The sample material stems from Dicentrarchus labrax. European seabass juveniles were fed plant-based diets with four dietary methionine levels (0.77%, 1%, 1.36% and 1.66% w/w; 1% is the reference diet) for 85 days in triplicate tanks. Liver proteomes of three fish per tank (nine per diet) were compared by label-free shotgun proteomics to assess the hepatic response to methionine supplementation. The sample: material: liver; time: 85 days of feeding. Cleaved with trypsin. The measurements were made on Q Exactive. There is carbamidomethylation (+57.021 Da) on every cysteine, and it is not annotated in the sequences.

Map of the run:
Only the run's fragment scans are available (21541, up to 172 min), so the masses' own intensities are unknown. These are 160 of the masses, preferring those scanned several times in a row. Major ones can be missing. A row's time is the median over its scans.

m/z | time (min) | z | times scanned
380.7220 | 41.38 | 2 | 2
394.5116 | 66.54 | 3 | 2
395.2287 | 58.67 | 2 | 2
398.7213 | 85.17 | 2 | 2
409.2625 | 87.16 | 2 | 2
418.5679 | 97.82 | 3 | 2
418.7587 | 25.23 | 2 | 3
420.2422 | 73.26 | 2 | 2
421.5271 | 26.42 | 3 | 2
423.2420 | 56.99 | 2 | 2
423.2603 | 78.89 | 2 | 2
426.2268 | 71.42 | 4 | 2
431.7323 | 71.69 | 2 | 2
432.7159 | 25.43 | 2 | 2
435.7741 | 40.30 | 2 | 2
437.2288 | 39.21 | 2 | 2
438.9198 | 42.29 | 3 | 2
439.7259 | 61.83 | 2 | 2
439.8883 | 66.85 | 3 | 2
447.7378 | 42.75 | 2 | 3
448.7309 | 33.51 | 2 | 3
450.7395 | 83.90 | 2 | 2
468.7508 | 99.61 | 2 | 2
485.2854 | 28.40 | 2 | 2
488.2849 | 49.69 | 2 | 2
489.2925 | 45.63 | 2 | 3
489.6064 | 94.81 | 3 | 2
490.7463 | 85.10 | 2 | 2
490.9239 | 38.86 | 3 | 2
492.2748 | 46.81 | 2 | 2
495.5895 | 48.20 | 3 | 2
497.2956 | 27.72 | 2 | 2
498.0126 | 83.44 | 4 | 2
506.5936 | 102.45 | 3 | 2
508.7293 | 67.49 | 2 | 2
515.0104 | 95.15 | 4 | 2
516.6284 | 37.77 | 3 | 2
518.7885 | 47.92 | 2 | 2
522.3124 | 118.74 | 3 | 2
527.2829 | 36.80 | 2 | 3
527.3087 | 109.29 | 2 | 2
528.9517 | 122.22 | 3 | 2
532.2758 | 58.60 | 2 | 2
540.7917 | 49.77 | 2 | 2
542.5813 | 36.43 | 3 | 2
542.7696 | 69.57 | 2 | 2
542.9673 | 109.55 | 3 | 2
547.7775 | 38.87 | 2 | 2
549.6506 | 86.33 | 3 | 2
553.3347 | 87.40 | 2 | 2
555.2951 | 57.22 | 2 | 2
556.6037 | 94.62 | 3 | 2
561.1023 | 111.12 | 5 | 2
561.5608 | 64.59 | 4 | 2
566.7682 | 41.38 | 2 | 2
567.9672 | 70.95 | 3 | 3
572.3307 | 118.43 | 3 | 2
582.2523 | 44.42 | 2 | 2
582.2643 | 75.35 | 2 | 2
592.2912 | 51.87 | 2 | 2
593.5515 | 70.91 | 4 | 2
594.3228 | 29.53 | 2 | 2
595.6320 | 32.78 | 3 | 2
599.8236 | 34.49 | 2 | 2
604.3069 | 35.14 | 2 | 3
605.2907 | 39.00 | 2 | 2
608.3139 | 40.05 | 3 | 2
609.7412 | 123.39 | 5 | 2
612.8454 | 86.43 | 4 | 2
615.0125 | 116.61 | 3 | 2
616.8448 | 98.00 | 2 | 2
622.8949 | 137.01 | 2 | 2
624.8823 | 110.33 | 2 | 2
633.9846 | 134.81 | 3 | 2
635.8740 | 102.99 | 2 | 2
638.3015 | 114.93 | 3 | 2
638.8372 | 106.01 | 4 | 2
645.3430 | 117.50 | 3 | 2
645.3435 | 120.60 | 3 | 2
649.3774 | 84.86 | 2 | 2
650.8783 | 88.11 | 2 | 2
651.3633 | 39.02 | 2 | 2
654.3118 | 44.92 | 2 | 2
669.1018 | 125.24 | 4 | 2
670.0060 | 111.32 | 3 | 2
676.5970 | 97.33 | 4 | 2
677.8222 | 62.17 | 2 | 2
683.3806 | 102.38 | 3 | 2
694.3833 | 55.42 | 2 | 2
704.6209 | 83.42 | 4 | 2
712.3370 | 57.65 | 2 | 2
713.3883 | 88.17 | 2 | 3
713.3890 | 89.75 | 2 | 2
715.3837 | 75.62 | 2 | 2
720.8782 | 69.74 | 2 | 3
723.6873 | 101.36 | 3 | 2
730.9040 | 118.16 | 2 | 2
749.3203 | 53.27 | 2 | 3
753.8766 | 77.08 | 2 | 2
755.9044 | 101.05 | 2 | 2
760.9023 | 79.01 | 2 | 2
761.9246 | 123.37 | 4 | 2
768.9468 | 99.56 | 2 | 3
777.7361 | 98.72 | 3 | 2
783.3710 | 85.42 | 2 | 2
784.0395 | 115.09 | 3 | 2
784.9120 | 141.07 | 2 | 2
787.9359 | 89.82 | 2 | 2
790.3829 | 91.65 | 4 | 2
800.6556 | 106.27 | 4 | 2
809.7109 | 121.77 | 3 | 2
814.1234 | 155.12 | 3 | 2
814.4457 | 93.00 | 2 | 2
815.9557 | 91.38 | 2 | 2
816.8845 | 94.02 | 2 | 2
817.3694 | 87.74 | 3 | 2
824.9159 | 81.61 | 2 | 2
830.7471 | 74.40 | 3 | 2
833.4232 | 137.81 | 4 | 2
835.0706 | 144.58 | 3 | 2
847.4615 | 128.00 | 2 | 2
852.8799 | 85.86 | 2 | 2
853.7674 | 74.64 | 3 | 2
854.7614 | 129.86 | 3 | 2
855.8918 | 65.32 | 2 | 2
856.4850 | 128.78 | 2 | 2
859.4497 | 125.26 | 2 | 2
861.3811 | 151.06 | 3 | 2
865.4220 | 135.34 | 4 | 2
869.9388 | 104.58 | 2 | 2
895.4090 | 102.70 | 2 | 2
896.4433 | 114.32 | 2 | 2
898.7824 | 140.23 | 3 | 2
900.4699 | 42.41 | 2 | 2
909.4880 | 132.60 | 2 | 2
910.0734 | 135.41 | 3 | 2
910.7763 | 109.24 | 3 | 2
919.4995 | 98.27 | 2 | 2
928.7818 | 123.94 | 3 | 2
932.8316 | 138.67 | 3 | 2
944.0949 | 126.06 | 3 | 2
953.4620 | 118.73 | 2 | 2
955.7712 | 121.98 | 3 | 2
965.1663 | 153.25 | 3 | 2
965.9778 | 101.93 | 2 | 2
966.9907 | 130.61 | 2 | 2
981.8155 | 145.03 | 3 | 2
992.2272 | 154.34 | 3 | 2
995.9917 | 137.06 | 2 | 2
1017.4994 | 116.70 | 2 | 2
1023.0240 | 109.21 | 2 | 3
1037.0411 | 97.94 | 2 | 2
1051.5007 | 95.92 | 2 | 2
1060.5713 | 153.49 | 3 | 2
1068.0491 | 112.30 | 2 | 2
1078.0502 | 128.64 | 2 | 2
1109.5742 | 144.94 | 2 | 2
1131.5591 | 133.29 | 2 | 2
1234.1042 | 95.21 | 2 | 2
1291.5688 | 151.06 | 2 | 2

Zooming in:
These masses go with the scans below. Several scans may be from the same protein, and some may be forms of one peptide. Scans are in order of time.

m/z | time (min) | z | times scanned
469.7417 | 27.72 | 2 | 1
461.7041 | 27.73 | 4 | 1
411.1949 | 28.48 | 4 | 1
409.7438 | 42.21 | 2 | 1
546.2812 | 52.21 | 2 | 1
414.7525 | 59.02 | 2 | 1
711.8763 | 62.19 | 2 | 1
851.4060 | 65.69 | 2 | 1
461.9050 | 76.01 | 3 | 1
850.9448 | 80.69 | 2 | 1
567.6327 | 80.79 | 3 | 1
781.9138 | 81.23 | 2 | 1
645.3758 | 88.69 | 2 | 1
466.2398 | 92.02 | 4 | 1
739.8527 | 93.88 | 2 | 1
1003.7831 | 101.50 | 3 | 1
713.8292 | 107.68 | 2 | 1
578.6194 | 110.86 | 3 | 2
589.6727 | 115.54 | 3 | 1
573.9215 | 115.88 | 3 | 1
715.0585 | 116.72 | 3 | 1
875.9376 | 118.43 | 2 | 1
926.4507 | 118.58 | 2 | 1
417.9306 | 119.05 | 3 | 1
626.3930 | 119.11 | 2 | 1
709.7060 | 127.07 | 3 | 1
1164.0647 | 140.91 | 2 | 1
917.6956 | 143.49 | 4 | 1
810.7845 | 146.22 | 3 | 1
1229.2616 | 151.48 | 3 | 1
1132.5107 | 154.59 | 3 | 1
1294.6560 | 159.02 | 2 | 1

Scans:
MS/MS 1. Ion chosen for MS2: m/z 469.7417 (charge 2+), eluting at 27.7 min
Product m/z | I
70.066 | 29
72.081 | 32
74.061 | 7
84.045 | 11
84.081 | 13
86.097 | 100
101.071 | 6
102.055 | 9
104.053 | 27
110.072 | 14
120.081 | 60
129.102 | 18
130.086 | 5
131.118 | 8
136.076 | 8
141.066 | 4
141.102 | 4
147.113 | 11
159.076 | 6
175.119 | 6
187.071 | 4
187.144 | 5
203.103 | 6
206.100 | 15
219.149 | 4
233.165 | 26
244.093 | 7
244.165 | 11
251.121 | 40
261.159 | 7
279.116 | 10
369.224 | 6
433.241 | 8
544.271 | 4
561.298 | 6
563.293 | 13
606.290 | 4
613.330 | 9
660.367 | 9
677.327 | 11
Peak annotations:
72.081 immonium V
74.061 immonium T
84.045 immonium Q-NH3
84.081 immonium K-NH3
101.071 immonium Q
104.053 immonium M
120.081 immonium F
129.102 y1-H2O+
130.086 y1-NH3+
147.113 y1+
251.121 a2+
279.116 b2+
433.241 y4+
544.271 y5-NH3+
561.298 y5+
660.367 y6+
Peptide call: MFVQANTK
Match confidence: almost certain, 99%
From: Dipeptidyl peptidase 3 (dpp3, A0A8C4DG59)

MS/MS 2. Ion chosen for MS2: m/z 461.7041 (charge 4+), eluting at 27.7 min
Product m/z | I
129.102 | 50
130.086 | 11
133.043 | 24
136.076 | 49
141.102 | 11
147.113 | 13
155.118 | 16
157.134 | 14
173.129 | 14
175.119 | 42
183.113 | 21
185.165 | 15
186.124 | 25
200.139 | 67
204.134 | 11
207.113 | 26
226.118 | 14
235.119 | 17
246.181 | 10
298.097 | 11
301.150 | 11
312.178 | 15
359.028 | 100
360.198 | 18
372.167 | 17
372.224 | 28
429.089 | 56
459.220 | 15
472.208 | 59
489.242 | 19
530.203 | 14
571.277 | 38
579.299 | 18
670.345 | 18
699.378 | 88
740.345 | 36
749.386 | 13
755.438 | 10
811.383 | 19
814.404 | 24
Peak annotations:
133.043 immonium C(cam)
136.076 immonium Y
175.119 y1+
207.113 a2+
312.178 y2+
372.167 b3+
472.208 y3+
571.277 y4+
670.345 y5+
Peptide call: AYHPHCFTCVVCHR
Match confidence: highly likely, 90%
From: LIM domain containing preferred translocation partner in lipoma (lpp, A0A8C4HKB3)

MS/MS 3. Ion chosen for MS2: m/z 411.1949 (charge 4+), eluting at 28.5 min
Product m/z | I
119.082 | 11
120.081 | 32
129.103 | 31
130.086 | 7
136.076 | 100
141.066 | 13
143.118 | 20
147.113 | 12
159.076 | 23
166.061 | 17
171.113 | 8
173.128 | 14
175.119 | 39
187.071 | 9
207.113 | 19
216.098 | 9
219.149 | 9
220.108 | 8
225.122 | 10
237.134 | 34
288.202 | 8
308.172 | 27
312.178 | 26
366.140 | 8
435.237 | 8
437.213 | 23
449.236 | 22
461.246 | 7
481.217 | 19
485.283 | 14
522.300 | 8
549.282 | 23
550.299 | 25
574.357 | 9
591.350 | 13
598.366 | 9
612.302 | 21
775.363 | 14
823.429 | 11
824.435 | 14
Peak annotations:
136.076 immonium Y
159.076 internal GE-CO
175.119 y1+
187.071 internal GE
225.122 y3++
237.134 b2+
308.172 b3+
312.178 y2+
437.213 b4+
449.236 y3+
481.217 y7++
522.300 a5+
550.299 b5+
612.302 y4+
775.363 y5+
Peptide call: VHAELMGEYYHHR
Match confidence: almost certain, 99%
From: L-threonine 3-dehydrogenase, mitochondrial (tdh, A0A8P4K1G0)

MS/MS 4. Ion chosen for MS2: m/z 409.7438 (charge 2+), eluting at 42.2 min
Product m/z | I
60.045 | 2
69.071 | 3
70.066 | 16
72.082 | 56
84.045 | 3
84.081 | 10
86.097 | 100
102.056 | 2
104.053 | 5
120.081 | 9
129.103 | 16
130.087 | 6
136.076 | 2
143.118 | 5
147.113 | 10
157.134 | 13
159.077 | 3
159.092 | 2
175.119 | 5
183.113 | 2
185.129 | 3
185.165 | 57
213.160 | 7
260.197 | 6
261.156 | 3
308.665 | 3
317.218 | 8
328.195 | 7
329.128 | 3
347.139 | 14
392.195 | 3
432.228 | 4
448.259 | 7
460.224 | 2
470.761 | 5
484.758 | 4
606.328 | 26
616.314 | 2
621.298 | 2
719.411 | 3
Peak annotations:
60.045 immonium S
72.082 immonium V
84.081 immonium K-NH3
86.097 immonium L/I
104.053 immonium M
129.103 y1-H2O+
130.087 y1-NH3+
147.113 y1+
159.077 internal SA
185.165 a2+
213.160 b2+
260.197 y2+
317.218 y3+
347.139 internal SAMG
448.259 y4+
606.328 y6+
719.411 y7+
Peptide call: VISAMGIK
Match confidence: almost certain, 99%
From: Medium-chain acyl-CoA ligase ACSF2, mitochondrial (acsf2, A0A8C4DFY0)

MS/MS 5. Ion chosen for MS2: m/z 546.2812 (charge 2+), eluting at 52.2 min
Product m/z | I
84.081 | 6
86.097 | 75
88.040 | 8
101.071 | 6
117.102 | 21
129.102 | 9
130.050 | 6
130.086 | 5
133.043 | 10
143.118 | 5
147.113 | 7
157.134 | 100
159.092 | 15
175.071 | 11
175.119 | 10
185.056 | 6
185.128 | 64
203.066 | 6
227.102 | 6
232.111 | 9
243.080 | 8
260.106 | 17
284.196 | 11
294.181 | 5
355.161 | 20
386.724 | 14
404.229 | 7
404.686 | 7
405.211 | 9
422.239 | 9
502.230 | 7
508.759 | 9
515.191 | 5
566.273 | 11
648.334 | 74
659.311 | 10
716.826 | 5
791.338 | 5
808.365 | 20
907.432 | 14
Peak annotations:
84.081 immonium K-NH3
86.097 immonium L/I
101.071 immonium Q
129.102 y1-H2O+
130.086 y1-NH3+
133.043 immonium C(cam)
147.113 y1+
157.134 a2+
185.128 b2+
227.102 internal PE
232.111 internal VC-CO
260.106 internal VC
284.196 b3+
294.181 y2+
355.161 internal PEQ
404.229 y3-H2O+
404.686 y6++
405.211 y3-NH3+
422.239 y3+
502.230 internal PEQF
515.191 internal CPEQ
648.334 y5+
791.338 y6-NH3+
808.365 y6+
907.432 y7+
Peptide call: AIVCPEQFK
Match confidence: almost certain, 99%
From: Medium-chain acyl-CoA ligase ACSF2, mitochondrial (acsf2, A0A8C4DFY0)

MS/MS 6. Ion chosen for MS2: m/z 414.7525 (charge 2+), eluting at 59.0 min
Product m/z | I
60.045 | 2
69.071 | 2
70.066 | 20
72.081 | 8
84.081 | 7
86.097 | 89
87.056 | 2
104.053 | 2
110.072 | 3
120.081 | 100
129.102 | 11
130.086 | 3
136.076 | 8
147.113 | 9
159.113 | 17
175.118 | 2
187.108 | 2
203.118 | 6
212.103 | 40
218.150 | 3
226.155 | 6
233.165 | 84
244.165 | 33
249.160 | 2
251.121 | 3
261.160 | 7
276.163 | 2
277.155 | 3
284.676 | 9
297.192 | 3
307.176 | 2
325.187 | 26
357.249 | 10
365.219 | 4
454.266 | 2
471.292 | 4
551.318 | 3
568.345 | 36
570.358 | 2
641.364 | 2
Peak annotations:
70.066 immonium P
84.081 immonium K-NH3
86.097 immonium L/I
87.056 immonium N
120.081 immonium F
129.102 y1-H2O+
130.086 y1-NH3+
147.113 y1+
212.103 internal PN
226.155 y2-H2O+
233.165 a2+
244.165 y2+
261.160 b2+
276.163 y5-NH3++
284.676 y5++
325.187 internal IPN
357.249 y3+
454.266 y4-NH3+
471.292 y4+
551.318 y5-NH3+
568.345 y5+
Peptide call: FIPNLPK
Match confidence: almost certain, 99%
From: Dipeptidyl peptidase 3 (dpp3, A0A8C4DG59)

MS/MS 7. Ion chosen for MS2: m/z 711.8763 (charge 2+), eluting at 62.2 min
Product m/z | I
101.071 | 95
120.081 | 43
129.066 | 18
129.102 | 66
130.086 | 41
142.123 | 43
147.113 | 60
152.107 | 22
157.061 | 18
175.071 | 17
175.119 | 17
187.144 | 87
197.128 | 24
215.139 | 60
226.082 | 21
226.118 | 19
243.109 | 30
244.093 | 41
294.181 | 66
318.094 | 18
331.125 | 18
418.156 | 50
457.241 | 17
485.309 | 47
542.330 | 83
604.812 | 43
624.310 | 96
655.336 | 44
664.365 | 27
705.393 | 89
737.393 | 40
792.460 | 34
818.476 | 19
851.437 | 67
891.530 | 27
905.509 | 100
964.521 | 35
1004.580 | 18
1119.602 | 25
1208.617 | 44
Peak annotations:
101.071 immonium Q
175.119 y1+
187.144 a2+
197.128 b2-H2O+
215.139 b2+
624.310 y6+
737.393 y7+
851.437 y8+
964.521 y9+
Peptide call: LTN[+0.9840]QLNIGASAYR isolated at M+1
Match confidence: more likely than not, 70%
Lower-ranked matches: LTNQLNIGASAYR isolated at M+2 (less likely, 15%); LTNQ[+0.9840]LNIGASAYR isolated at M+1 (less likely, 5%)
The extra dalton could be deamidation or an isotope peak.
From: Collagen type VI alpha 6 chain (LOC127362922, A0A8P4GET1)

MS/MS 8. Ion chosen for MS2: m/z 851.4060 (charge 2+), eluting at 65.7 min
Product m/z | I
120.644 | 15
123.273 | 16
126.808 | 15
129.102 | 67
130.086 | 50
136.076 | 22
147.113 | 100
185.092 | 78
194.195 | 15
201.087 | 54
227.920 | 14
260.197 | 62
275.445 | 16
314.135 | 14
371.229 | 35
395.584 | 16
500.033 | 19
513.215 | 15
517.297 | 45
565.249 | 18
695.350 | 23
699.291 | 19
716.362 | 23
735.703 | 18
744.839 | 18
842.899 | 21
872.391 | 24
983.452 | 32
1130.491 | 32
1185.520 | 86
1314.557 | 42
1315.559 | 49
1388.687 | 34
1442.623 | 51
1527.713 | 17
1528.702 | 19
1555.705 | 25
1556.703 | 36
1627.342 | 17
Peak annotations:
129.102 y1-H2O+
130.086 y1-NH3+
147.113 y1+
185.092 b2+
201.087 internal AE
260.197 y2+
314.135 b3+
371.229 y3-NH3+
517.297 y4+
842.899 precursor-NH3++
983.452 b8+
1185.520 b10+
1314.557 b11+
1315.559 b11+ isotope
1388.687 y11+
1442.623 b12+
1527.713 a13+
1555.705 b13+
1556.703 b13+ isotope
Peptide call: [+42.0106]-AAEPTREWSDEQLK
Match confidence: almost certain, 99%
From: peptidylprolyl isomerase (fkbp3, A0A8P4KM48)

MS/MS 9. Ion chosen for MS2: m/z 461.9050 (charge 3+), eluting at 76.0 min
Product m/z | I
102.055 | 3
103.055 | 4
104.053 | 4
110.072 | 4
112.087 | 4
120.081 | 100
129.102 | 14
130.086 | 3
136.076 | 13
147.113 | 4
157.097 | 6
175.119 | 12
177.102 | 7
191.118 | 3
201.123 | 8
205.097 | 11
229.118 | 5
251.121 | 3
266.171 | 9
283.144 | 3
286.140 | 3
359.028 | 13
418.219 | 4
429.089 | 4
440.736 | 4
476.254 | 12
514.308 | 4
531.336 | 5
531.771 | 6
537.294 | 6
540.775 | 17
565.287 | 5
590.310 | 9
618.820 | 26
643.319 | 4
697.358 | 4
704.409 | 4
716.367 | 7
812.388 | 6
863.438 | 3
Peak annotations:
102.055 immonium E
112.087 immonium R-NH3
120.081 immonium F
129.102 internal GV-CO
157.097 internal GV
175.119 y1+
177.102 a2+
201.123 internal SL
205.097 b2+
229.118 internal VE
266.171 y4++
286.140 internal GVE
440.736 y7++
476.254 y8++
514.308 y4-NH3+
531.336 y4+
531.771 y9-H2O++
540.775 y9++
590.310 y10++
618.820 y11++
716.367 y6-NH3+
863.438 y7-NH3+
Peptide call: FGVEAFSDSLRR
Match confidence: almost certain, 99%
From: Retinol dehydrogenase 1 (rdh1, A0A8C4IL34)

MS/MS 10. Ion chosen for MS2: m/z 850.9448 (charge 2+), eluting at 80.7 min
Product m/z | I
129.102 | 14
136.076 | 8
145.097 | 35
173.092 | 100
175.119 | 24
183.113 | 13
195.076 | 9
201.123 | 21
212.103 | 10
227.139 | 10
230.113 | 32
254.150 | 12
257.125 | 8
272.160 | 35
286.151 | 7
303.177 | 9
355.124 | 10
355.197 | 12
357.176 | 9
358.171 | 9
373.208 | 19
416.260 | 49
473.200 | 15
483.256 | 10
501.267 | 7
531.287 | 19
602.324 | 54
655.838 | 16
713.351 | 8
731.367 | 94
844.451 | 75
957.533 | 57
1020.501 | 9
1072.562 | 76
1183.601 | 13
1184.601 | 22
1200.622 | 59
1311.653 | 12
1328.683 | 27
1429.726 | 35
Peak annotations:
145.097 a2+
173.092 b2+
175.119 y1+
183.113 internal VT-H2O
201.123 internal VT
212.103 internal TQ-H2O
230.113 internal TQ
254.150 b3-H2O+
257.125 internal QQ
272.160 b3+
286.151 y2-NH3+
303.177 y2+
355.197 b4-H2O+
357.176 internal QDL
358.171 internal TQQ
373.208 b4+
416.260 y3+
473.200 internal TQQD
483.256 b5-H2O+
501.267 b5+
531.287 y4+
602.324 y5+
655.838 y11-H2O++
713.351 y6-H2O+
731.367 y6+
844.451 y7+
957.533 y8+
1072.562 y9+
1183.601 y10-NH3+
1200.622 y10+
1311.653 y11-NH3+
1328.683 y11+
1429.726 y12+
Peptide call: TAVTQQDLIEADLQR
Match confidence: almost certain, 99%
From: Retinol dehydrogenase 1 (rdh1, A0A8C4IL34)

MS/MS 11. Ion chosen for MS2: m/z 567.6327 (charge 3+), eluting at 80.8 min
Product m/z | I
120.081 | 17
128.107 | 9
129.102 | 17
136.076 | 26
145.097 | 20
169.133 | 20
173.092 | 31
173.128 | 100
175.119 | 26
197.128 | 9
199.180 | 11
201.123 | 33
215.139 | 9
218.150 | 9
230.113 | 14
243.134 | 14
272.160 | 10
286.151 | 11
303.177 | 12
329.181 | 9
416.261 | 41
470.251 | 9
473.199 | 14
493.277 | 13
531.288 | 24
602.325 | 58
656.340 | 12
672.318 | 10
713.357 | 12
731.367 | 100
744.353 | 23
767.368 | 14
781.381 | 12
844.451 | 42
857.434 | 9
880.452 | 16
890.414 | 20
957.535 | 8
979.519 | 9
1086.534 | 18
The same neutral mass as scan 10, at another charge and at about the same time. Shared peaks include scan 10's y1+, y2+, y3+, y4+, y5+, y6+, y7+ and y8+.
Peak annotations:
145.097 a2+
173.092 b2+
173.128 internal VT-CO
175.119 y1+
201.123 internal VT
215.139 internal IE-CO
230.113 internal TQ
243.134 internal IE
272.160 b3+
286.151 y2-NH3+
303.177 y2+
329.181 internal VTQ
416.261 y3+
473.199 internal TQQD
531.288 y4+
602.325 y5+
713.357 y6-H2O+
731.367 y6+
744.353 b7+
844.451 y7+
857.434 b8+
957.535 y8+
Peptide call: TAVTQQDLIEADLQR
Match confidence: almost certain, 99%
From: Retinol dehydrogenase 1 (rdh1, A0A8C4IL34)

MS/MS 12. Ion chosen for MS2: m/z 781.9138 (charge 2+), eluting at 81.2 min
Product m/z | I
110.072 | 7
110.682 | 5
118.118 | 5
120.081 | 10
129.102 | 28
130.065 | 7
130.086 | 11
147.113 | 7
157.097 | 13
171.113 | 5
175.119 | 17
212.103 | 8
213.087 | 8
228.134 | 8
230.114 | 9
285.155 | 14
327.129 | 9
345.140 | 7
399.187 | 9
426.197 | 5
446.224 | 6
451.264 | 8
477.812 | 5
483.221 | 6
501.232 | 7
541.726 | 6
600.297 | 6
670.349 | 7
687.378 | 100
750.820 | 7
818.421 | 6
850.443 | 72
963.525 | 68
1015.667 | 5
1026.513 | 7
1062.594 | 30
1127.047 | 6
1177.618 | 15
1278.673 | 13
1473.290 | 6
Peak annotations:
129.102 a2+
157.097 b2+
175.119 y1+
212.103 internal QT-H2O
228.134 internal VQ
230.114 internal QT
285.155 b3+
327.129 internal QTD-H2O
345.140 internal QTD
483.221 b5-H2O+
501.232 b5+
600.297 b6+
670.349 y6-NH3+
687.378 y6+
850.443 y7+
963.525 y8+
1062.594 y9+
1177.618 y10+
1278.673 y11+
Peptide call: GVQTDVLYPSLNTR
Match confidence: almost certain, 99%
From: Alpha-1,3/1,6-mannosyltransferase ALG2 (alg2, A0A8C4E7Q5)

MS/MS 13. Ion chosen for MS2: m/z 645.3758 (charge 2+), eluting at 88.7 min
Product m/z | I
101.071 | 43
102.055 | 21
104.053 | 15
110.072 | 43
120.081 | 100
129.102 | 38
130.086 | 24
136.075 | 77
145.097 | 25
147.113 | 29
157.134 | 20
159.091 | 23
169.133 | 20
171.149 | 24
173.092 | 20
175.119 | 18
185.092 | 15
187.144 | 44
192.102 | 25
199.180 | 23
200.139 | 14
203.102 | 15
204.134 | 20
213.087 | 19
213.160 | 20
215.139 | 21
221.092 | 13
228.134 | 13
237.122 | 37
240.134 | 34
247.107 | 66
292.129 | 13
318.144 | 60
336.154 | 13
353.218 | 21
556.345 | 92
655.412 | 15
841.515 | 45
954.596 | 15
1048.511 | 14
Peak annotations:
129.102 y1-H2O+
130.086 y1-NH3+
136.075 immonium Y
145.097 internal TA-CO
147.113 y1+
173.092 internal TA
204.134 y2+
237.122 a2+
240.134 internal PAA
247.107 b2-H2O+
318.144 b3-H2O+
336.154 b3+
353.218 internal PAAL
556.345 y6+
655.412 y7+
841.515 y9+
954.596 y10+
Peptide call: YTAISVVPAALGK
Match confidence: almost certain, 99%
From: Prostamide/prostaglandin F synthase (prxl2b, E6ZFD0)

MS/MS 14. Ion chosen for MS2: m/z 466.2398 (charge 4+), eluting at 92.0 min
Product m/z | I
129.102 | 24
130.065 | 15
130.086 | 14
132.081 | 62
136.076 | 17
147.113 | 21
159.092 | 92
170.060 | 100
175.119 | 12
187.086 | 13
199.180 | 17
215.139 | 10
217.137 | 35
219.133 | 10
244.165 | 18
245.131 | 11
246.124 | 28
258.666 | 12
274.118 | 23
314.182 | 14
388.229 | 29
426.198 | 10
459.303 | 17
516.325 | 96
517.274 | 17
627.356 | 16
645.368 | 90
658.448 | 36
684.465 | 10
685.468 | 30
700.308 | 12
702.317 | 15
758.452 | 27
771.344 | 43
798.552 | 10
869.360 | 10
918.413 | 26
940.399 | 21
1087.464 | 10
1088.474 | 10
Peak annotations:
129.102 y1-H2O+
130.086 y1-NH3+
147.113 y1+
159.092 immonium W
258.666 y5++
314.182 y6-H2O++
459.303 y4+
516.325 y5+
627.356 y6-H2O+
645.368 y6+
700.308 internal PDREAM
702.317 b12++
758.452 y7+
869.360 b7-NH3+
940.399 b8-NH3+
1087.464 b9-NH3+
1088.474 b9-NH3+ isotope
Peptide call: WPDREAMAFLEGGVRK
Match confidence: highly likely, 90%
From: Medium-chain acyl-CoA ligase ACSF2, mitochondrial (acsf2, A0A8C4DFY0)

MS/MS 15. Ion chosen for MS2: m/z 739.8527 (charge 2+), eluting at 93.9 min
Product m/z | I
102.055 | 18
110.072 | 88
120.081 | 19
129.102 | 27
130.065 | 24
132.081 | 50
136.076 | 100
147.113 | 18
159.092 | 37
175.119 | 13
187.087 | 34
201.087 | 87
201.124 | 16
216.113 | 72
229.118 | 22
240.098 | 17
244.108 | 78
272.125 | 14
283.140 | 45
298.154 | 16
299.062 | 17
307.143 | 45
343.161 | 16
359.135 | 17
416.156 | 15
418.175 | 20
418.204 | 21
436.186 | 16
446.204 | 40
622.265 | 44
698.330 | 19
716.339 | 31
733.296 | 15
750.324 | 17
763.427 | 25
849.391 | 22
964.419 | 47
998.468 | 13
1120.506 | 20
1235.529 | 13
Peak annotations:
102.055 immonium E
136.076 immonium Y
201.087 y2-H2O+
698.330 b7-H2O+
716.339 b7+
998.468 b10+
Peptide call: TGQQGMLPANYVEA
Match confidence: about even, 60%
From: LIM and SH3 domain protein 1 (lasp1, A0A8P4G6J3), if the peptide is right

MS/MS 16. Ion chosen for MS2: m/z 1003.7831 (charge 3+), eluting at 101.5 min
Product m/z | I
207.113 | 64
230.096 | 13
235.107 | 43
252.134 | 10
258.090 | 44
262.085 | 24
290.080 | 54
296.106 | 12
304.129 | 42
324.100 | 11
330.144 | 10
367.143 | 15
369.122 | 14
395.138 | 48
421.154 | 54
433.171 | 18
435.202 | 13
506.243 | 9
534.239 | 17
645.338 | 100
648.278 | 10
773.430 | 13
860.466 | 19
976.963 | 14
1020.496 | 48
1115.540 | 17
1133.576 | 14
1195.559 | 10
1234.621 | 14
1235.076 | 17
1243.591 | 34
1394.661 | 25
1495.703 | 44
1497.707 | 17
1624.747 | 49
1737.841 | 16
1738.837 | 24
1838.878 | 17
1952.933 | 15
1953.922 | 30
Peak annotations:
207.113 a2+
230.096 internal PC-CO
235.107 b2+
258.090 internal PC
262.085 internal TC
290.080 internal CE
296.106 internal YC-CO
324.100 internal YC
367.143 a3+
395.138 b3+
421.154 internal PCY
435.202 y3+
534.239 internal PCYI
645.338 y5+
648.278 internal PCYIN
773.430 y6+
860.466 y7+
976.963 y16++
1020.496 y8+
1133.576 y9+
1234.621 y10+
1235.076 y20-NH3++
1243.591 y20++
1394.661 y11+
1495.703 y12+
1624.747 y13+
1737.841 y14+
1738.837 y14+ isotope
1838.878 y15+
1952.933 y16+
1953.922 y16+ isotope
Peptide call: AYCEPCYINTLETCTICSKPIMER
Match confidence: almost certain, 99%
From: LIM domain containing preferred translocation partner in lipoma (lpp, A0A8C4HKB3)

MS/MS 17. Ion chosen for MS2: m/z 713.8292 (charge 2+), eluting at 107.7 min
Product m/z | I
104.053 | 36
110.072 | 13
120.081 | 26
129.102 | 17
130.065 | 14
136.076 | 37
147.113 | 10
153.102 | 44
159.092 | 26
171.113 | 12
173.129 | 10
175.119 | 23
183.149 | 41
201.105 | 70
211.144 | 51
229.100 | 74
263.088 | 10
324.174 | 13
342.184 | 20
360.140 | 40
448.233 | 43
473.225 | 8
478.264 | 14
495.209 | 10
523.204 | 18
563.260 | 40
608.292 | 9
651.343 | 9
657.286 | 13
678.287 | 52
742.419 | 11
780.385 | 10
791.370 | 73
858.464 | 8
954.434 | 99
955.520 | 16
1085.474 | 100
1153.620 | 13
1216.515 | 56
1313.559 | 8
Peak annotations:
104.053 immonium M
136.076 immonium Y
175.119 y1+
183.149 a2+
201.105 internal PM-CO
211.144 b2+
229.100 internal PM
263.088 internal MM
324.174 b3-H2O+
342.184 b3+
360.140 internal PMM
448.233 y3+
473.225 b4+
523.204 internal PMMY
563.260 y4+
657.286 y10++
678.287 y5+
791.370 y6+
954.434 y7+
1085.474 y8+
1216.515 y9+
1313.559 y10+
Peptide call: LPMMYIDDCLR
Match confidence: almost certain, 99%
From: L-threonine 3-dehydrogenase, mitochondrial (tdh, A0A8P4K1G0)

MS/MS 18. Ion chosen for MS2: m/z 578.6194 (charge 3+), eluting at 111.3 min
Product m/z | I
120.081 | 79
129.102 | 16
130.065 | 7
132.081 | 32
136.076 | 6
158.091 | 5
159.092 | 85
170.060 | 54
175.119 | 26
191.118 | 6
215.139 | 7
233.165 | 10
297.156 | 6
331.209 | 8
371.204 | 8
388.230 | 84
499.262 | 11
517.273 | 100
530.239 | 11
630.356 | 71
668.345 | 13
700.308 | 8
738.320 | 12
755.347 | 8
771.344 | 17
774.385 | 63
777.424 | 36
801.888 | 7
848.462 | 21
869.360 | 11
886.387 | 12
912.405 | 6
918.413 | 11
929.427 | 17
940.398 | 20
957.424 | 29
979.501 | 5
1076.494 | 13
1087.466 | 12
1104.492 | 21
Relative to scan 14, this peptide measures about 128.09 Da lighter. Moved by the same mass: that scan's y4+ to 331.209 (y3+ here), y5+ to 388.230 (y4+ here), y6+ to 517.273 (y5+ here), y7+ to 630.356 (y6+ here).
Peak annotations:
120.081 immonium F
158.091 y1-NH3+
159.092 immonium W
175.119 y1+
331.209 y3+
371.204 y4-NH3+
388.230 y4+
499.262 y5-H2O+
517.273 y5+
630.356 y6+
668.345 y12++
700.308 internal PDREAM
738.320 b6-NH3+
755.347 b6+
774.385 y14++
777.424 y7+
848.462 y8+
869.360 b7-NH3+
886.387 b7+
929.427 a8+
940.398 b8-NH3+
957.424 b8+
979.501 y9+
1076.494 a9+
1087.466 b9-NH3+
1104.492 b9+
Peptide call: WPDREAMAFLEGGVR
Match confidence: almost certain, 99%
From: Medium-chain acyl-CoA ligase ACSF2, mitochondrial (acsf2, A0A8C4DFY0)

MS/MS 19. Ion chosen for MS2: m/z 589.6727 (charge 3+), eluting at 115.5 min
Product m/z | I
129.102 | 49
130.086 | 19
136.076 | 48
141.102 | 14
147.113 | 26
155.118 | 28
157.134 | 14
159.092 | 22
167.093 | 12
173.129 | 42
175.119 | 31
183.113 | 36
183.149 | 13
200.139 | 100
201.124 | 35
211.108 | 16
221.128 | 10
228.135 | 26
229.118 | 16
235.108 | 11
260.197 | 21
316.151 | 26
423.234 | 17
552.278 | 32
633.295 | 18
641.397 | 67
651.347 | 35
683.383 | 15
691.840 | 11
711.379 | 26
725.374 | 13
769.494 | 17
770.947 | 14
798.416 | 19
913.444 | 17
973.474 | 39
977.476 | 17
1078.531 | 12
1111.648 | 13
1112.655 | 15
Peak annotations:
129.102 y1-H2O+
130.086 y1-NH3+
147.113 y1+
200.139 a2+
211.108 b2-NH3+
228.135 b2+
260.197 y2+
316.151 internal SLD
641.397 y6+
769.494 y7+
1111.648 y10+
1112.655 y10+ isotope
Peptide call: NLSLDINDLKPGNLLK
Match confidence: highly likely, 90%
From: CCR4-NOT transcription complex subunit 1 (A0A8C4HJV9)

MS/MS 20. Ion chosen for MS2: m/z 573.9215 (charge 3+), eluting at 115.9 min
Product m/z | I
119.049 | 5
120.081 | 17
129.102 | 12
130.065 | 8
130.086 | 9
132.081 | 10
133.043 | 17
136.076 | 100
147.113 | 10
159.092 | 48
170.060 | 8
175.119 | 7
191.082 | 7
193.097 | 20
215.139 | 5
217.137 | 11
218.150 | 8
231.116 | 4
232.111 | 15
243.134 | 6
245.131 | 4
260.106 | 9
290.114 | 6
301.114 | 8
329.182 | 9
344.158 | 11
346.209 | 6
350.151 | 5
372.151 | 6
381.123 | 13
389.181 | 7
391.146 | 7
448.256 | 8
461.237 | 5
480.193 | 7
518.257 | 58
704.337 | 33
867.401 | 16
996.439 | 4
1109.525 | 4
Peak annotations:
129.102 y1-H2O+
130.086 y1-NH3+
133.043 immonium C(cam)
136.076 immonium Y
147.113 y1+
159.092 immonium W
193.097 a2+
215.139 internal LE-CO
217.137 internal ML-CO
218.150 y2+
231.116 internal VM
232.111 internal CV-CO
243.134 internal LE
245.131 internal ML
260.106 internal CV
301.114 internal GDQ
329.182 y3-NH3+
344.158 y6-NH3++
346.209 y3+
350.151 internal YW
372.151 internal GDQA
381.123 b3+
391.146 internal CVM
461.237 y4+
480.193 b4+
518.257 y5+
704.337 y6+
867.401 y7+
996.439 y8+
1109.525 y9+
Peptide call: GYCVMLEYWGDQAK
Match confidence: almost certain, 99%
From: Medium-chain acyl-CoA ligase ACSF2, mitochondrial (acsf2, A0A8C4DFY0)

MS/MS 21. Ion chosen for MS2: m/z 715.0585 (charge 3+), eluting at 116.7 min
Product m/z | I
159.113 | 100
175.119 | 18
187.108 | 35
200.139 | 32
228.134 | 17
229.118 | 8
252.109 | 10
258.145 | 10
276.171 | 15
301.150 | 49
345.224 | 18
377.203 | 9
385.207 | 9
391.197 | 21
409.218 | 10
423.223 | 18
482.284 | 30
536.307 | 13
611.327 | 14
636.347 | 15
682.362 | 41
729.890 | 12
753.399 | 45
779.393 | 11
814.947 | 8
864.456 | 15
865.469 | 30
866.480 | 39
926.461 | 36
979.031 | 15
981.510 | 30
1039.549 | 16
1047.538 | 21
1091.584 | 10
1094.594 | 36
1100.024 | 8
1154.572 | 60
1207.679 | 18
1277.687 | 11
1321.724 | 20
Peak annotations:
159.113 a2+
175.119 y1+
187.108 b2+
200.139 internal NI-CO
228.134 internal NI
229.118 internal LD
252.109 internal HN
301.150 b3+
345.224 y3+
377.203 y7++
385.207 internal IAAE
409.218 internal TGLH
482.284 y4+
611.327 y5+
682.362 y6+
729.890 y13++
753.399 y7+
814.947 y15++
865.469 y16++
866.480 y8+
979.031 y18++
981.510 y9+
1094.594 y10+
1207.679 y11+
1277.687 b12+
1321.724 y12+
Peptide call: SVNITGLHNILDIAAEHGLR
Match confidence: almost certain, 99%
From: L-threonine 3-dehydrogenase, mitochondrial (tdh, A0A8P4K1G0)

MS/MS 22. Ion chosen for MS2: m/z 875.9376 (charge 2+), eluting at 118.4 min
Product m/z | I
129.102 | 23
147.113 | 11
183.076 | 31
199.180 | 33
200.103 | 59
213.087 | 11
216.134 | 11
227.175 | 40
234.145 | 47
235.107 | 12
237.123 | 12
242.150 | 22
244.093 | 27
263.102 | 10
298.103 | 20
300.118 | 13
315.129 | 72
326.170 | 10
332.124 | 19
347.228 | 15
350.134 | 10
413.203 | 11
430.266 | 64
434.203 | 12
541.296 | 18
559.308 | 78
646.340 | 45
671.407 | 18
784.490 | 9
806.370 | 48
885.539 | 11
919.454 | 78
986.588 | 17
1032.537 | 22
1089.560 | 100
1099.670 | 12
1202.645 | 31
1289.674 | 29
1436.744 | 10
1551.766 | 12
Peak annotations:
129.102 y1-H2O+
147.113 y1+
183.076 b2-NH3+
199.180 internal IL-CO
200.103 b2+
213.087 internal PD
216.134 y2-H2O+
227.175 internal IL
234.145 y2+
235.107 internal FS
244.093 internal QD
263.102 internal DF
298.103 b3-NH3+
300.118 internal SPD
315.129 b3+
326.170 internal PDI
332.124 internal DFS-H2O
347.228 y3+
350.134 internal DFS
413.203 internal SPDI
541.296 y5-H2O+
559.308 y5+
646.340 y6+
806.370 y7+
919.454 y8+
1032.537 y9+
1089.560 y10+
1202.645 y11+
1289.674 y12+
1436.744 y13+
1551.766 y14+
Peptide call: AQDFSLGILCSPDISK
Match confidence: almost certain, 99%
From: Retinol dehydrogenase 1 (rdh1, A0A8C4IL34)

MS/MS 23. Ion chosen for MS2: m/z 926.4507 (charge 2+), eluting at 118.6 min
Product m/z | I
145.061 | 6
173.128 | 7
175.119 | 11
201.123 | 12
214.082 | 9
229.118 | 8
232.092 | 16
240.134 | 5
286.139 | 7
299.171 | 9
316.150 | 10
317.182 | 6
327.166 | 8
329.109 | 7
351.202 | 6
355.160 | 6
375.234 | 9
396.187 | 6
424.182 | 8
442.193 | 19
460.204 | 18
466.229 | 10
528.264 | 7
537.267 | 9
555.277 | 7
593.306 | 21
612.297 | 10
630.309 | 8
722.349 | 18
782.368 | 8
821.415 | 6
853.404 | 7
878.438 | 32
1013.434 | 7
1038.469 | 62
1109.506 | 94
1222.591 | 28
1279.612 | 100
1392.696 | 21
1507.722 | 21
Peak annotations:
145.061 b2+
173.128 internal SI-CO
175.119 y1+
201.123 internal SI
214.082 b3-H2O+
229.118 internal ID
232.092 b3+
286.139 internal DLG
316.150 internal SID
327.166 b4-H2O+
375.234 y3+
442.193 b5-H2O+
460.204 b5+
555.277 b6-H2O+
593.306 y5+
612.297 b7-H2O+
630.309 b7+
722.349 y6+
821.415 y7+
878.438 y8+
1038.469 y9+
1109.506 y10+
1222.591 y11+
1279.612 y12+
1392.696 y13+
1507.722 y14+
Peptide call: SGSIDLGLACGVESMSLR
Match confidence: almost certain, 99%
From: 3-ketoacyl-CoA thiolase B, peroxisomal (A0A8P4GCH1)

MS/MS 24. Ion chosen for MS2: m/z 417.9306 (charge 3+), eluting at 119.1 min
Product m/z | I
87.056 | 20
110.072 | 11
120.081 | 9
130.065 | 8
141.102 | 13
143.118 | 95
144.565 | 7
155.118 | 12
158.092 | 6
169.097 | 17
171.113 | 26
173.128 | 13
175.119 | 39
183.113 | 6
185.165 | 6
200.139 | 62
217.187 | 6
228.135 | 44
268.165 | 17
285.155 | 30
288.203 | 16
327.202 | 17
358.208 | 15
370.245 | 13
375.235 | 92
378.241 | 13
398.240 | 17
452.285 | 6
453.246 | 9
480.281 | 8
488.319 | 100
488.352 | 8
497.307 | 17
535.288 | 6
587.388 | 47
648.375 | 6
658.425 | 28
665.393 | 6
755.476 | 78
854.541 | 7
Peak annotations:
87.056 immonium N
141.102 internal PA-CO
143.118 a2+
158.092 y1-NH3+
169.097 internal PA
171.113 b2+
175.119 y1+
200.139 internal LN-CO
228.135 internal LN
268.165 internal VPA
285.155 b3+
288.203 y2+
327.202 internal NIV
358.208 y3-NH3+
370.245 a4+
375.235 y3+
378.241 y7++
398.240 b4+
480.281 b5-NH3+
488.319 y4+
497.307 b5+
587.388 y5+
648.375 b7-NH3+
658.425 y6+
665.393 b7+
755.476 y7+
854.541 y8+
Peptide call: GLNIVPAVISLR
Match confidence: almost certain, 99%
From: Collagen type VI alpha 6 chain (LOC127362922, A0A8P4GET1)

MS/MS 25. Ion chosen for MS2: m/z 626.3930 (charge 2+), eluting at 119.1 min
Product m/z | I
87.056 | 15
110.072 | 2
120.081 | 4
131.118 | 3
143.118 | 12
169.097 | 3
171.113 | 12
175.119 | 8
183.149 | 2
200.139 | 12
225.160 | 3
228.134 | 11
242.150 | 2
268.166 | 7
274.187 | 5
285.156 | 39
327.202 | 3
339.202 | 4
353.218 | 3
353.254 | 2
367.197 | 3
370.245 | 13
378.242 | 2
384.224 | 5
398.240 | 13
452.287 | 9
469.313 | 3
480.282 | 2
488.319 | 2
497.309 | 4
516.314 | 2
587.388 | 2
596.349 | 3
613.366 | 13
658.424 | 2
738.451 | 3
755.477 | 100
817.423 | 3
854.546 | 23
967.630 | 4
Same neutral mass as scan 24, in a different charge state and at about the same time. Recurring here: scan 24's b5+, y1+, y4+, y5+, y6+, y7+, y7++ and y8+.
Peak annotations:
87.056 immonium N
143.118 a2+
169.097 internal PA
171.113 b2+
175.119 y1+
200.139 internal LN-CO
228.134 internal LN
268.166 internal VPA
285.156 b3+
327.202 internal NIV
370.245 a4+
378.242 y7++
398.240 b4+
469.313 a5+
480.282 b5-NH3+
488.319 y4+
497.309 b5+
587.388 y5+
658.424 y6+
738.451 y7-NH3+
755.477 y7+
854.546 y8+
967.630 y9+
Peptide call: GLNIVPAVISLR
Match confidence: almost certain, 99%
From: Collagen type VI alpha 6 chain (LOC127362922, A0A8P4GET1)

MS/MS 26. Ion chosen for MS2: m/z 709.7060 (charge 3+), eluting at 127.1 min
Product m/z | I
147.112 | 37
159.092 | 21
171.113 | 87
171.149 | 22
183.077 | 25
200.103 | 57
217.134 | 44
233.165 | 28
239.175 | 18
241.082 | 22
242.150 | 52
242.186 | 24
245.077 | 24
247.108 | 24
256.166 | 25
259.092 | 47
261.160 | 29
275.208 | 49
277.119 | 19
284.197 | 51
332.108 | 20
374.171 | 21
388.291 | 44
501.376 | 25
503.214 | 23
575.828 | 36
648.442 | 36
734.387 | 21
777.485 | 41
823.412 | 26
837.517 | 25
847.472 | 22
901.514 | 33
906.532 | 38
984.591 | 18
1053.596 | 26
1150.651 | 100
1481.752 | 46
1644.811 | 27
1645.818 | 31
Peak annotations:
147.112 y1+
171.113 b2+
200.103 internal AQ
233.165 internal FL-CO
241.082 internal EE-H2O
242.150 internal GLA
242.186 internal LK
245.077 internal DE
259.092 internal EE
261.160 internal FL
275.208 y2+
277.119 internal FE
284.197 b3+
332.108 internal SDE
374.171 internal EPF
388.291 y3+
501.376 y4+
503.214 internal EPFE
575.828 y9++
648.442 y5+
777.485 y6+
906.532 y7+
1053.596 y8+
1150.651 y9+
1481.752 y12+
1644.811 y13+
1645.818 y13+ isotope
Peptide call: IGLAQYSDEPFEEFLLKK
Match confidence: almost certain, 99%
From: Collagen type VI alpha 6 chain (LOC127362922, A0A8P4GET1)

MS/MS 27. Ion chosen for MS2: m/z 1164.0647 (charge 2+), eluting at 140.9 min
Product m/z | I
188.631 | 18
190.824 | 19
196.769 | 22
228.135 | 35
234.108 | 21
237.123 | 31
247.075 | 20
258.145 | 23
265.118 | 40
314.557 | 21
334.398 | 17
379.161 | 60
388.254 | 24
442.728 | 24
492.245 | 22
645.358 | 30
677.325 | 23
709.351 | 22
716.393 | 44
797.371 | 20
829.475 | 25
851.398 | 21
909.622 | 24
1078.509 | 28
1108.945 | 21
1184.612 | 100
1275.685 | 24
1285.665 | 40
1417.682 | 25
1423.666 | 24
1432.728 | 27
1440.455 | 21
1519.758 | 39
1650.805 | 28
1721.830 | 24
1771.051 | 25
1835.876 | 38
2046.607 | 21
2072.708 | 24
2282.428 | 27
Peak annotations:
228.135 internal NI
237.123 a2+
258.145 y2-NH3+
265.118 b2+
379.161 b3+
388.254 y3+
492.245 b4+
645.358 y5+
677.325 b6+
716.393 y6+
829.475 y7+
1184.612 y10+
1285.665 y11+
1432.728 y12+
1519.758 y13+
1650.805 y14+
1721.830 y15+
1835.876 y16+
Peptide call: TYNINAMSFTPEELAQELQK
Match confidence: almost certain, 99%
From: L-threonine 3-dehydrogenase, mitochondrial (tdh, A0A8P4K1G0)

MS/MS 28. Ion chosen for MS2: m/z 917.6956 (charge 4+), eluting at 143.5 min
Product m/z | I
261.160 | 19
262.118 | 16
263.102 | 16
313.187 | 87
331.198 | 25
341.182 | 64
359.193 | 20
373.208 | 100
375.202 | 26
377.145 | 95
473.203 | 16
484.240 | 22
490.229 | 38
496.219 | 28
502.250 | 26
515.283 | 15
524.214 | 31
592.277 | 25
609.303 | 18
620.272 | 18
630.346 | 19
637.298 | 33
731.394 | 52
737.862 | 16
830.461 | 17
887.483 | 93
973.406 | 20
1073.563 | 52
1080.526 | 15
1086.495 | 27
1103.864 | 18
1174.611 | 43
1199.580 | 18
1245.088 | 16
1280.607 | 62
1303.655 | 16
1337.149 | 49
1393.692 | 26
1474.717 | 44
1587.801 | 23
Peak annotations: none made
Peptide call: unidentified

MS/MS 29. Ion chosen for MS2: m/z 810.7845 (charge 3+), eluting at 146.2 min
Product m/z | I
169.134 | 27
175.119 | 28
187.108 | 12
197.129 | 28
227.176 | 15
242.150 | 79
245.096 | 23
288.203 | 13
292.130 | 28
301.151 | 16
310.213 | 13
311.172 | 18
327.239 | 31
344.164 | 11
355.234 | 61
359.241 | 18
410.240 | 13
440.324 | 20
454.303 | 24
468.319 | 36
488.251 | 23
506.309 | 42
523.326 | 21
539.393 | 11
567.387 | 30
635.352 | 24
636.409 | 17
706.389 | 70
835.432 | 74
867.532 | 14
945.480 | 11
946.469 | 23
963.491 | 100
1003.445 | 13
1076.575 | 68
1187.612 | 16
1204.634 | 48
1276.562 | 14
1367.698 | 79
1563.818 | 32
Peak annotations:
169.134 internal PV-CO
175.119 y1+
187.108 internal VS
197.129 internal PV
227.176 internal II
242.150 b3+
288.203 y2+
292.130 internal YQ
301.151 internal SVN
311.172 internal VNP
327.239 a4+
355.234 b4+
359.241 y3+
410.240 internal VNPV
440.324 a5+
468.319 b5+
488.251 internal PVYQ
506.309 y4+
539.393 a6+
567.387 b6+
635.352 y5+
636.409 b7-H2O+
706.389 y6+
835.432 y7+
867.532 b9+
945.480 y8-H2O+
946.469 y8-NH3+
963.491 y8+
1076.575 y9+
1187.612 y10-NH3+
1204.634 y10+
1367.698 y11+
1563.818 y13+
Peptide call: AGIILVSVNPVYQLQEAEFALR
Match confidence: almost certain, 99%
From: Medium-chain acyl-CoA ligase ACSF2, mitochondrial (acsf2, A0A8C4DFY0)

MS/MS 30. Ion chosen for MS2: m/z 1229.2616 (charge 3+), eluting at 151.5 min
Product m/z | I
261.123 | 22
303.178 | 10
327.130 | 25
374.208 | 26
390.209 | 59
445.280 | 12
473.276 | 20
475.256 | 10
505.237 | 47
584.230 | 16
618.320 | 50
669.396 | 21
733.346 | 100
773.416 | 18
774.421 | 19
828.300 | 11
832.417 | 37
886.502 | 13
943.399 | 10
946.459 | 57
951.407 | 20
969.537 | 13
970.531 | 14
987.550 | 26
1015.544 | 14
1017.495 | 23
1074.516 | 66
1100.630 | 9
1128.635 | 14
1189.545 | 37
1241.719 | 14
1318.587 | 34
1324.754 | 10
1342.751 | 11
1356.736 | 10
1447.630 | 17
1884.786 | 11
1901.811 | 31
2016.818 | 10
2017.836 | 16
Peak annotations:
261.123 internal PY
303.178 y2+
327.130 internal DPN
374.208 internal LPY
390.209 y3+
473.276 internal PYLV
475.256 b4+
505.237 y4+
584.230 internal PNDQE
618.320 y5+
669.396 b6-H2O+
733.346 y6+
832.417 y7+
946.459 y8+
951.407 y17++
969.537 b9-H2O+
970.531 b9-NH3+
987.550 b9+
1017.495 y9+
1074.516 y10+
1100.630 b10+
1189.545 y11+
1318.587 y12+
1324.754 b12-H2O+
1342.751 b12+
1447.630 y13+
1884.786 y17-NH3+
1901.811 y17+
Peptide call: TLPYLVSNVIELLDVDPNDQEEDGANVDLDSQR
Match confidence: almost certain, 99%
From: AAA+ ATPase domain-containing protein (psmc3, A0A8P4KCU6)

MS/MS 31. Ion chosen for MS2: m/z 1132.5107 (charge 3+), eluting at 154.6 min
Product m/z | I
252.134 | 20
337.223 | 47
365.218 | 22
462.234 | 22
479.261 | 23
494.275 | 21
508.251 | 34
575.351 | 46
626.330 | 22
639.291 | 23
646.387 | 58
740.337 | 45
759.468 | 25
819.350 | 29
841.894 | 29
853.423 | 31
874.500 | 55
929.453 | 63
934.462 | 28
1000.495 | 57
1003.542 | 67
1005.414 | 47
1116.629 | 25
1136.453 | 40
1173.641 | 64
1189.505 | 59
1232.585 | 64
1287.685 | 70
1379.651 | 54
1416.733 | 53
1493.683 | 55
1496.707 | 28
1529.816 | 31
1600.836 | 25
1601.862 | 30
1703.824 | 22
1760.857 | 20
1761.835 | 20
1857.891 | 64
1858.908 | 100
Peak annotations:
252.134 internal PGP
365.218 internal PGPI
479.261 internal PGPIN
508.251 y4+
626.330 internal PGPINF
639.291 y5+
740.337 y6+
819.350 b7+
853.423 y7+
929.453 y16++
1000.495 y8+
1005.414 b9+
1136.453 b10+
1232.585 y10+
1379.651 y11+
1493.683 y12+
1703.824 y14+
1760.857 y15+
1857.891 y16+
1858.908 y16+ isotope
Peptide call: NPSDEYLEGMMAEAPGPINFTMFLTMFGER
Match confidence: highly likely, 90%
From: EF-hand domain-containing protein (myl9b, A0A8P4KSD3)

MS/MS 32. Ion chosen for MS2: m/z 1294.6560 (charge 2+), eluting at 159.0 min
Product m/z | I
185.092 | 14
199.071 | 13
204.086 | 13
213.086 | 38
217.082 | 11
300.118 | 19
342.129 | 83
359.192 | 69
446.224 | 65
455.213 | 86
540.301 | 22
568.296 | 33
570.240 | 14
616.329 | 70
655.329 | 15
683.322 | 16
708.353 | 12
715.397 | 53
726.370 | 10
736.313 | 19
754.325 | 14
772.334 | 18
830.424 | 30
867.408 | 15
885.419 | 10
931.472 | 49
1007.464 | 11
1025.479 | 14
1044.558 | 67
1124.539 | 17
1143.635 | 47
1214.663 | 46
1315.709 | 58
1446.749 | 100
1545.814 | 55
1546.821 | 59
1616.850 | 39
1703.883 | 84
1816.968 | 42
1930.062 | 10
Peak annotations:
185.092 internal SP
199.071 b2-H2O+
213.086 internal PD
217.082 b2+
300.118 b3-H2O+
342.129 internal PDE
359.192 y3+
446.224 y4+
455.213 internal PDEL
568.296 internal PDELL
616.329 y6+
655.329 internal PDELLS
715.397 y7+
754.325 b7-H2O+
772.334 b7+
830.424 y8+
867.408 b8-H2O+
885.419 b8+
931.472 y9+
1025.479 b10-H2O+
1044.558 y10+
1124.539 b11-H2O+
1214.663 y12+
1315.709 y13+
1446.749 y14+
1545.814 y15+
1546.821 y15+ isotope
1616.850 y16+
1703.883 y17+
1816.968 y18+
1930.062 y19+
Peptide call: DTTPDELLSAVMTAVLTDVGLSPDK
Match confidence: almost certain, 99%
From: 3-ketoacyl-CoA thiolase B, peroxisomal (A0A8P4GCH1)

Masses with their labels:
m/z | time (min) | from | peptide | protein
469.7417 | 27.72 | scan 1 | MFVQANTK | dpp3
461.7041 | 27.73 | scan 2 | AYHPHCFTCVVCHR | lpp
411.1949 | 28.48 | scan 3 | VHAELMGEYYHHR | tdh
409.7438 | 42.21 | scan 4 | VISAMGIK | acsf2
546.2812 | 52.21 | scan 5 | AIVCPEQFK | acsf2
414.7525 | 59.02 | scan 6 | FIPNLPK | dpp3
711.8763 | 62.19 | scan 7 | LTN[+0.9840]QLNIGASAYR isolated at M+1 (uncertain) | Collagen type VI alpha 6 chain (A0A8P4GET1)
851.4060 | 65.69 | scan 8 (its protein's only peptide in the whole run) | [+42.0106]-AAEPTREWSDEQLK | fkbp3 (rests on one peptide)
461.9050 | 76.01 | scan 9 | FGVEAFSDSLRR | rdh1
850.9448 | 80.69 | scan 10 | TAVTQQDLIEADLQR | rdh1
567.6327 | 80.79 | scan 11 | TAVTQQDLIEADLQR | rdh1
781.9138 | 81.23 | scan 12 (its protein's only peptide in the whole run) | GVQTDVLYPSLNTR | alg2 (rests on one peptide)
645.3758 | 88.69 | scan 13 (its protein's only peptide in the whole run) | YTAISVVPAALGK | prxl2b (rests on one peptide)
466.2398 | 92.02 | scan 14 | WPDREAMAFLEGGVRK | acsf2
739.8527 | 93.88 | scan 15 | TGQQGMLPANYVEA (uncertain) | lasp1, if the peptide is right
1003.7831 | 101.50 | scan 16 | AYCEPCYINTLETCTICSKPIMER | lpp
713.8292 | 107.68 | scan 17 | LPMMYIDDCLR | tdh
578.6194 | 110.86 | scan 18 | WPDREAMAFLEGGVR | acsf2
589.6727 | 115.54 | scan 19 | NLSLDINDLKPGNLLK | CCR4-NOT transcription complex subunit 1 (A0A8C4HJV9)
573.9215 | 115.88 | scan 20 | GYCVMLEYWGDQAK | acsf2
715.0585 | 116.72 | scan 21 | SVNITGLHNILDIAAEHGLR | tdh
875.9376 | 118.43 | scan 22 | AQDFSLGILCSPDISK | rdh1
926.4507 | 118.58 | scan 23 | SGSIDLGLACGVESMSLR | 3-ketoacyl-CoA thiolase B, peroxisomal (A0A8P4GCH1)
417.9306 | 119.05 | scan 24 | GLNIVPAVISLR | Collagen type VI alpha 6 chain (A0A8P4GET1)
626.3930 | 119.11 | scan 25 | GLNIVPAVISLR | Collagen type VI alpha 6 chain (A0A8P4GET1)
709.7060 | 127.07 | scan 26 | IGLAQYSDEPFEEFLLKK | Collagen type VI alpha 6 chain (A0A8P4GET1)
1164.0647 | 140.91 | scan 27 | TYNINAMSFTPEELAQELQK | tdh
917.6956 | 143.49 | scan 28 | no label | -
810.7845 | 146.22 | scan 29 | AGIILVSVNPVYQLQEAEFALR | acsf2
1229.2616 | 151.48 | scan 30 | TLPYLVSNVIELLDVDPNDQEEDGANVDLDSQR | psmc3
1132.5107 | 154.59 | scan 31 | NPSDEYLEGMMAEAPGPINFTMFLTMFGER | myl9b
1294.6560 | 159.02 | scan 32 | DTTPDELLSAVMTAVLTDVGLSPDK | 3-ketoacyl-CoA thiolase B, peroxisomal (A0A8P4GCH1)

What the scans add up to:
- Scans 1 and 6: 2 peptides of Dipeptidyl peptidase 3 (dpp3, A0A8C4DG59). These scans cover residues 173-179 and 729-736 of its 785 residues.
- Scans 2 and 16: 2 peptides of LIM domain containing preferred translocation partner in lipoma (lpp, A0A8C4HKB3). These scans cover residues 419-442 and 450-463 of its 568 residues.
- Scans 3, 17, 21 and 27: 4 peptides of L-threonine 3-dehydrogenase, mitochondrial (tdh, A0A8P4K1G0). These scans cover residues 146-165, 201-213, 264-274 and 291-310 of its 377 residues.
- Scans 4, 5, 14, 18, 20 and 29: 6 peptides of Medium-chain acyl-CoA ligase ACSF2, mitochondrial (acsf2, A0A8C4DFY0). These scans cover residues 53-68, 115-136, 142-150, 360-367 and 430-443 of its 573 residues.
- Scans 7, 24, 25 and 26: 3 peptides of Collagen type VI alpha 6 chain (LOC127362922, A0A8P4GET1). These scans cover residues 277-294, 457-469 and 2291-2302 of its 2779 residues.
- Scans 9, 10, 11 and 22: 3 peptides of Retinol dehydrogenase 1 (rdh1, A0A8C4IL34). These scans cover residues 231-242, 261-275 and 299-314 of its 363 residues.
- Scans 23 and 32: 2 peptides of 3-ketoacyl-CoA thiolase B, peroxisomal (A0A8P4GCH1). These scans cover residues 64-88 and 137-154 of its 422 residues.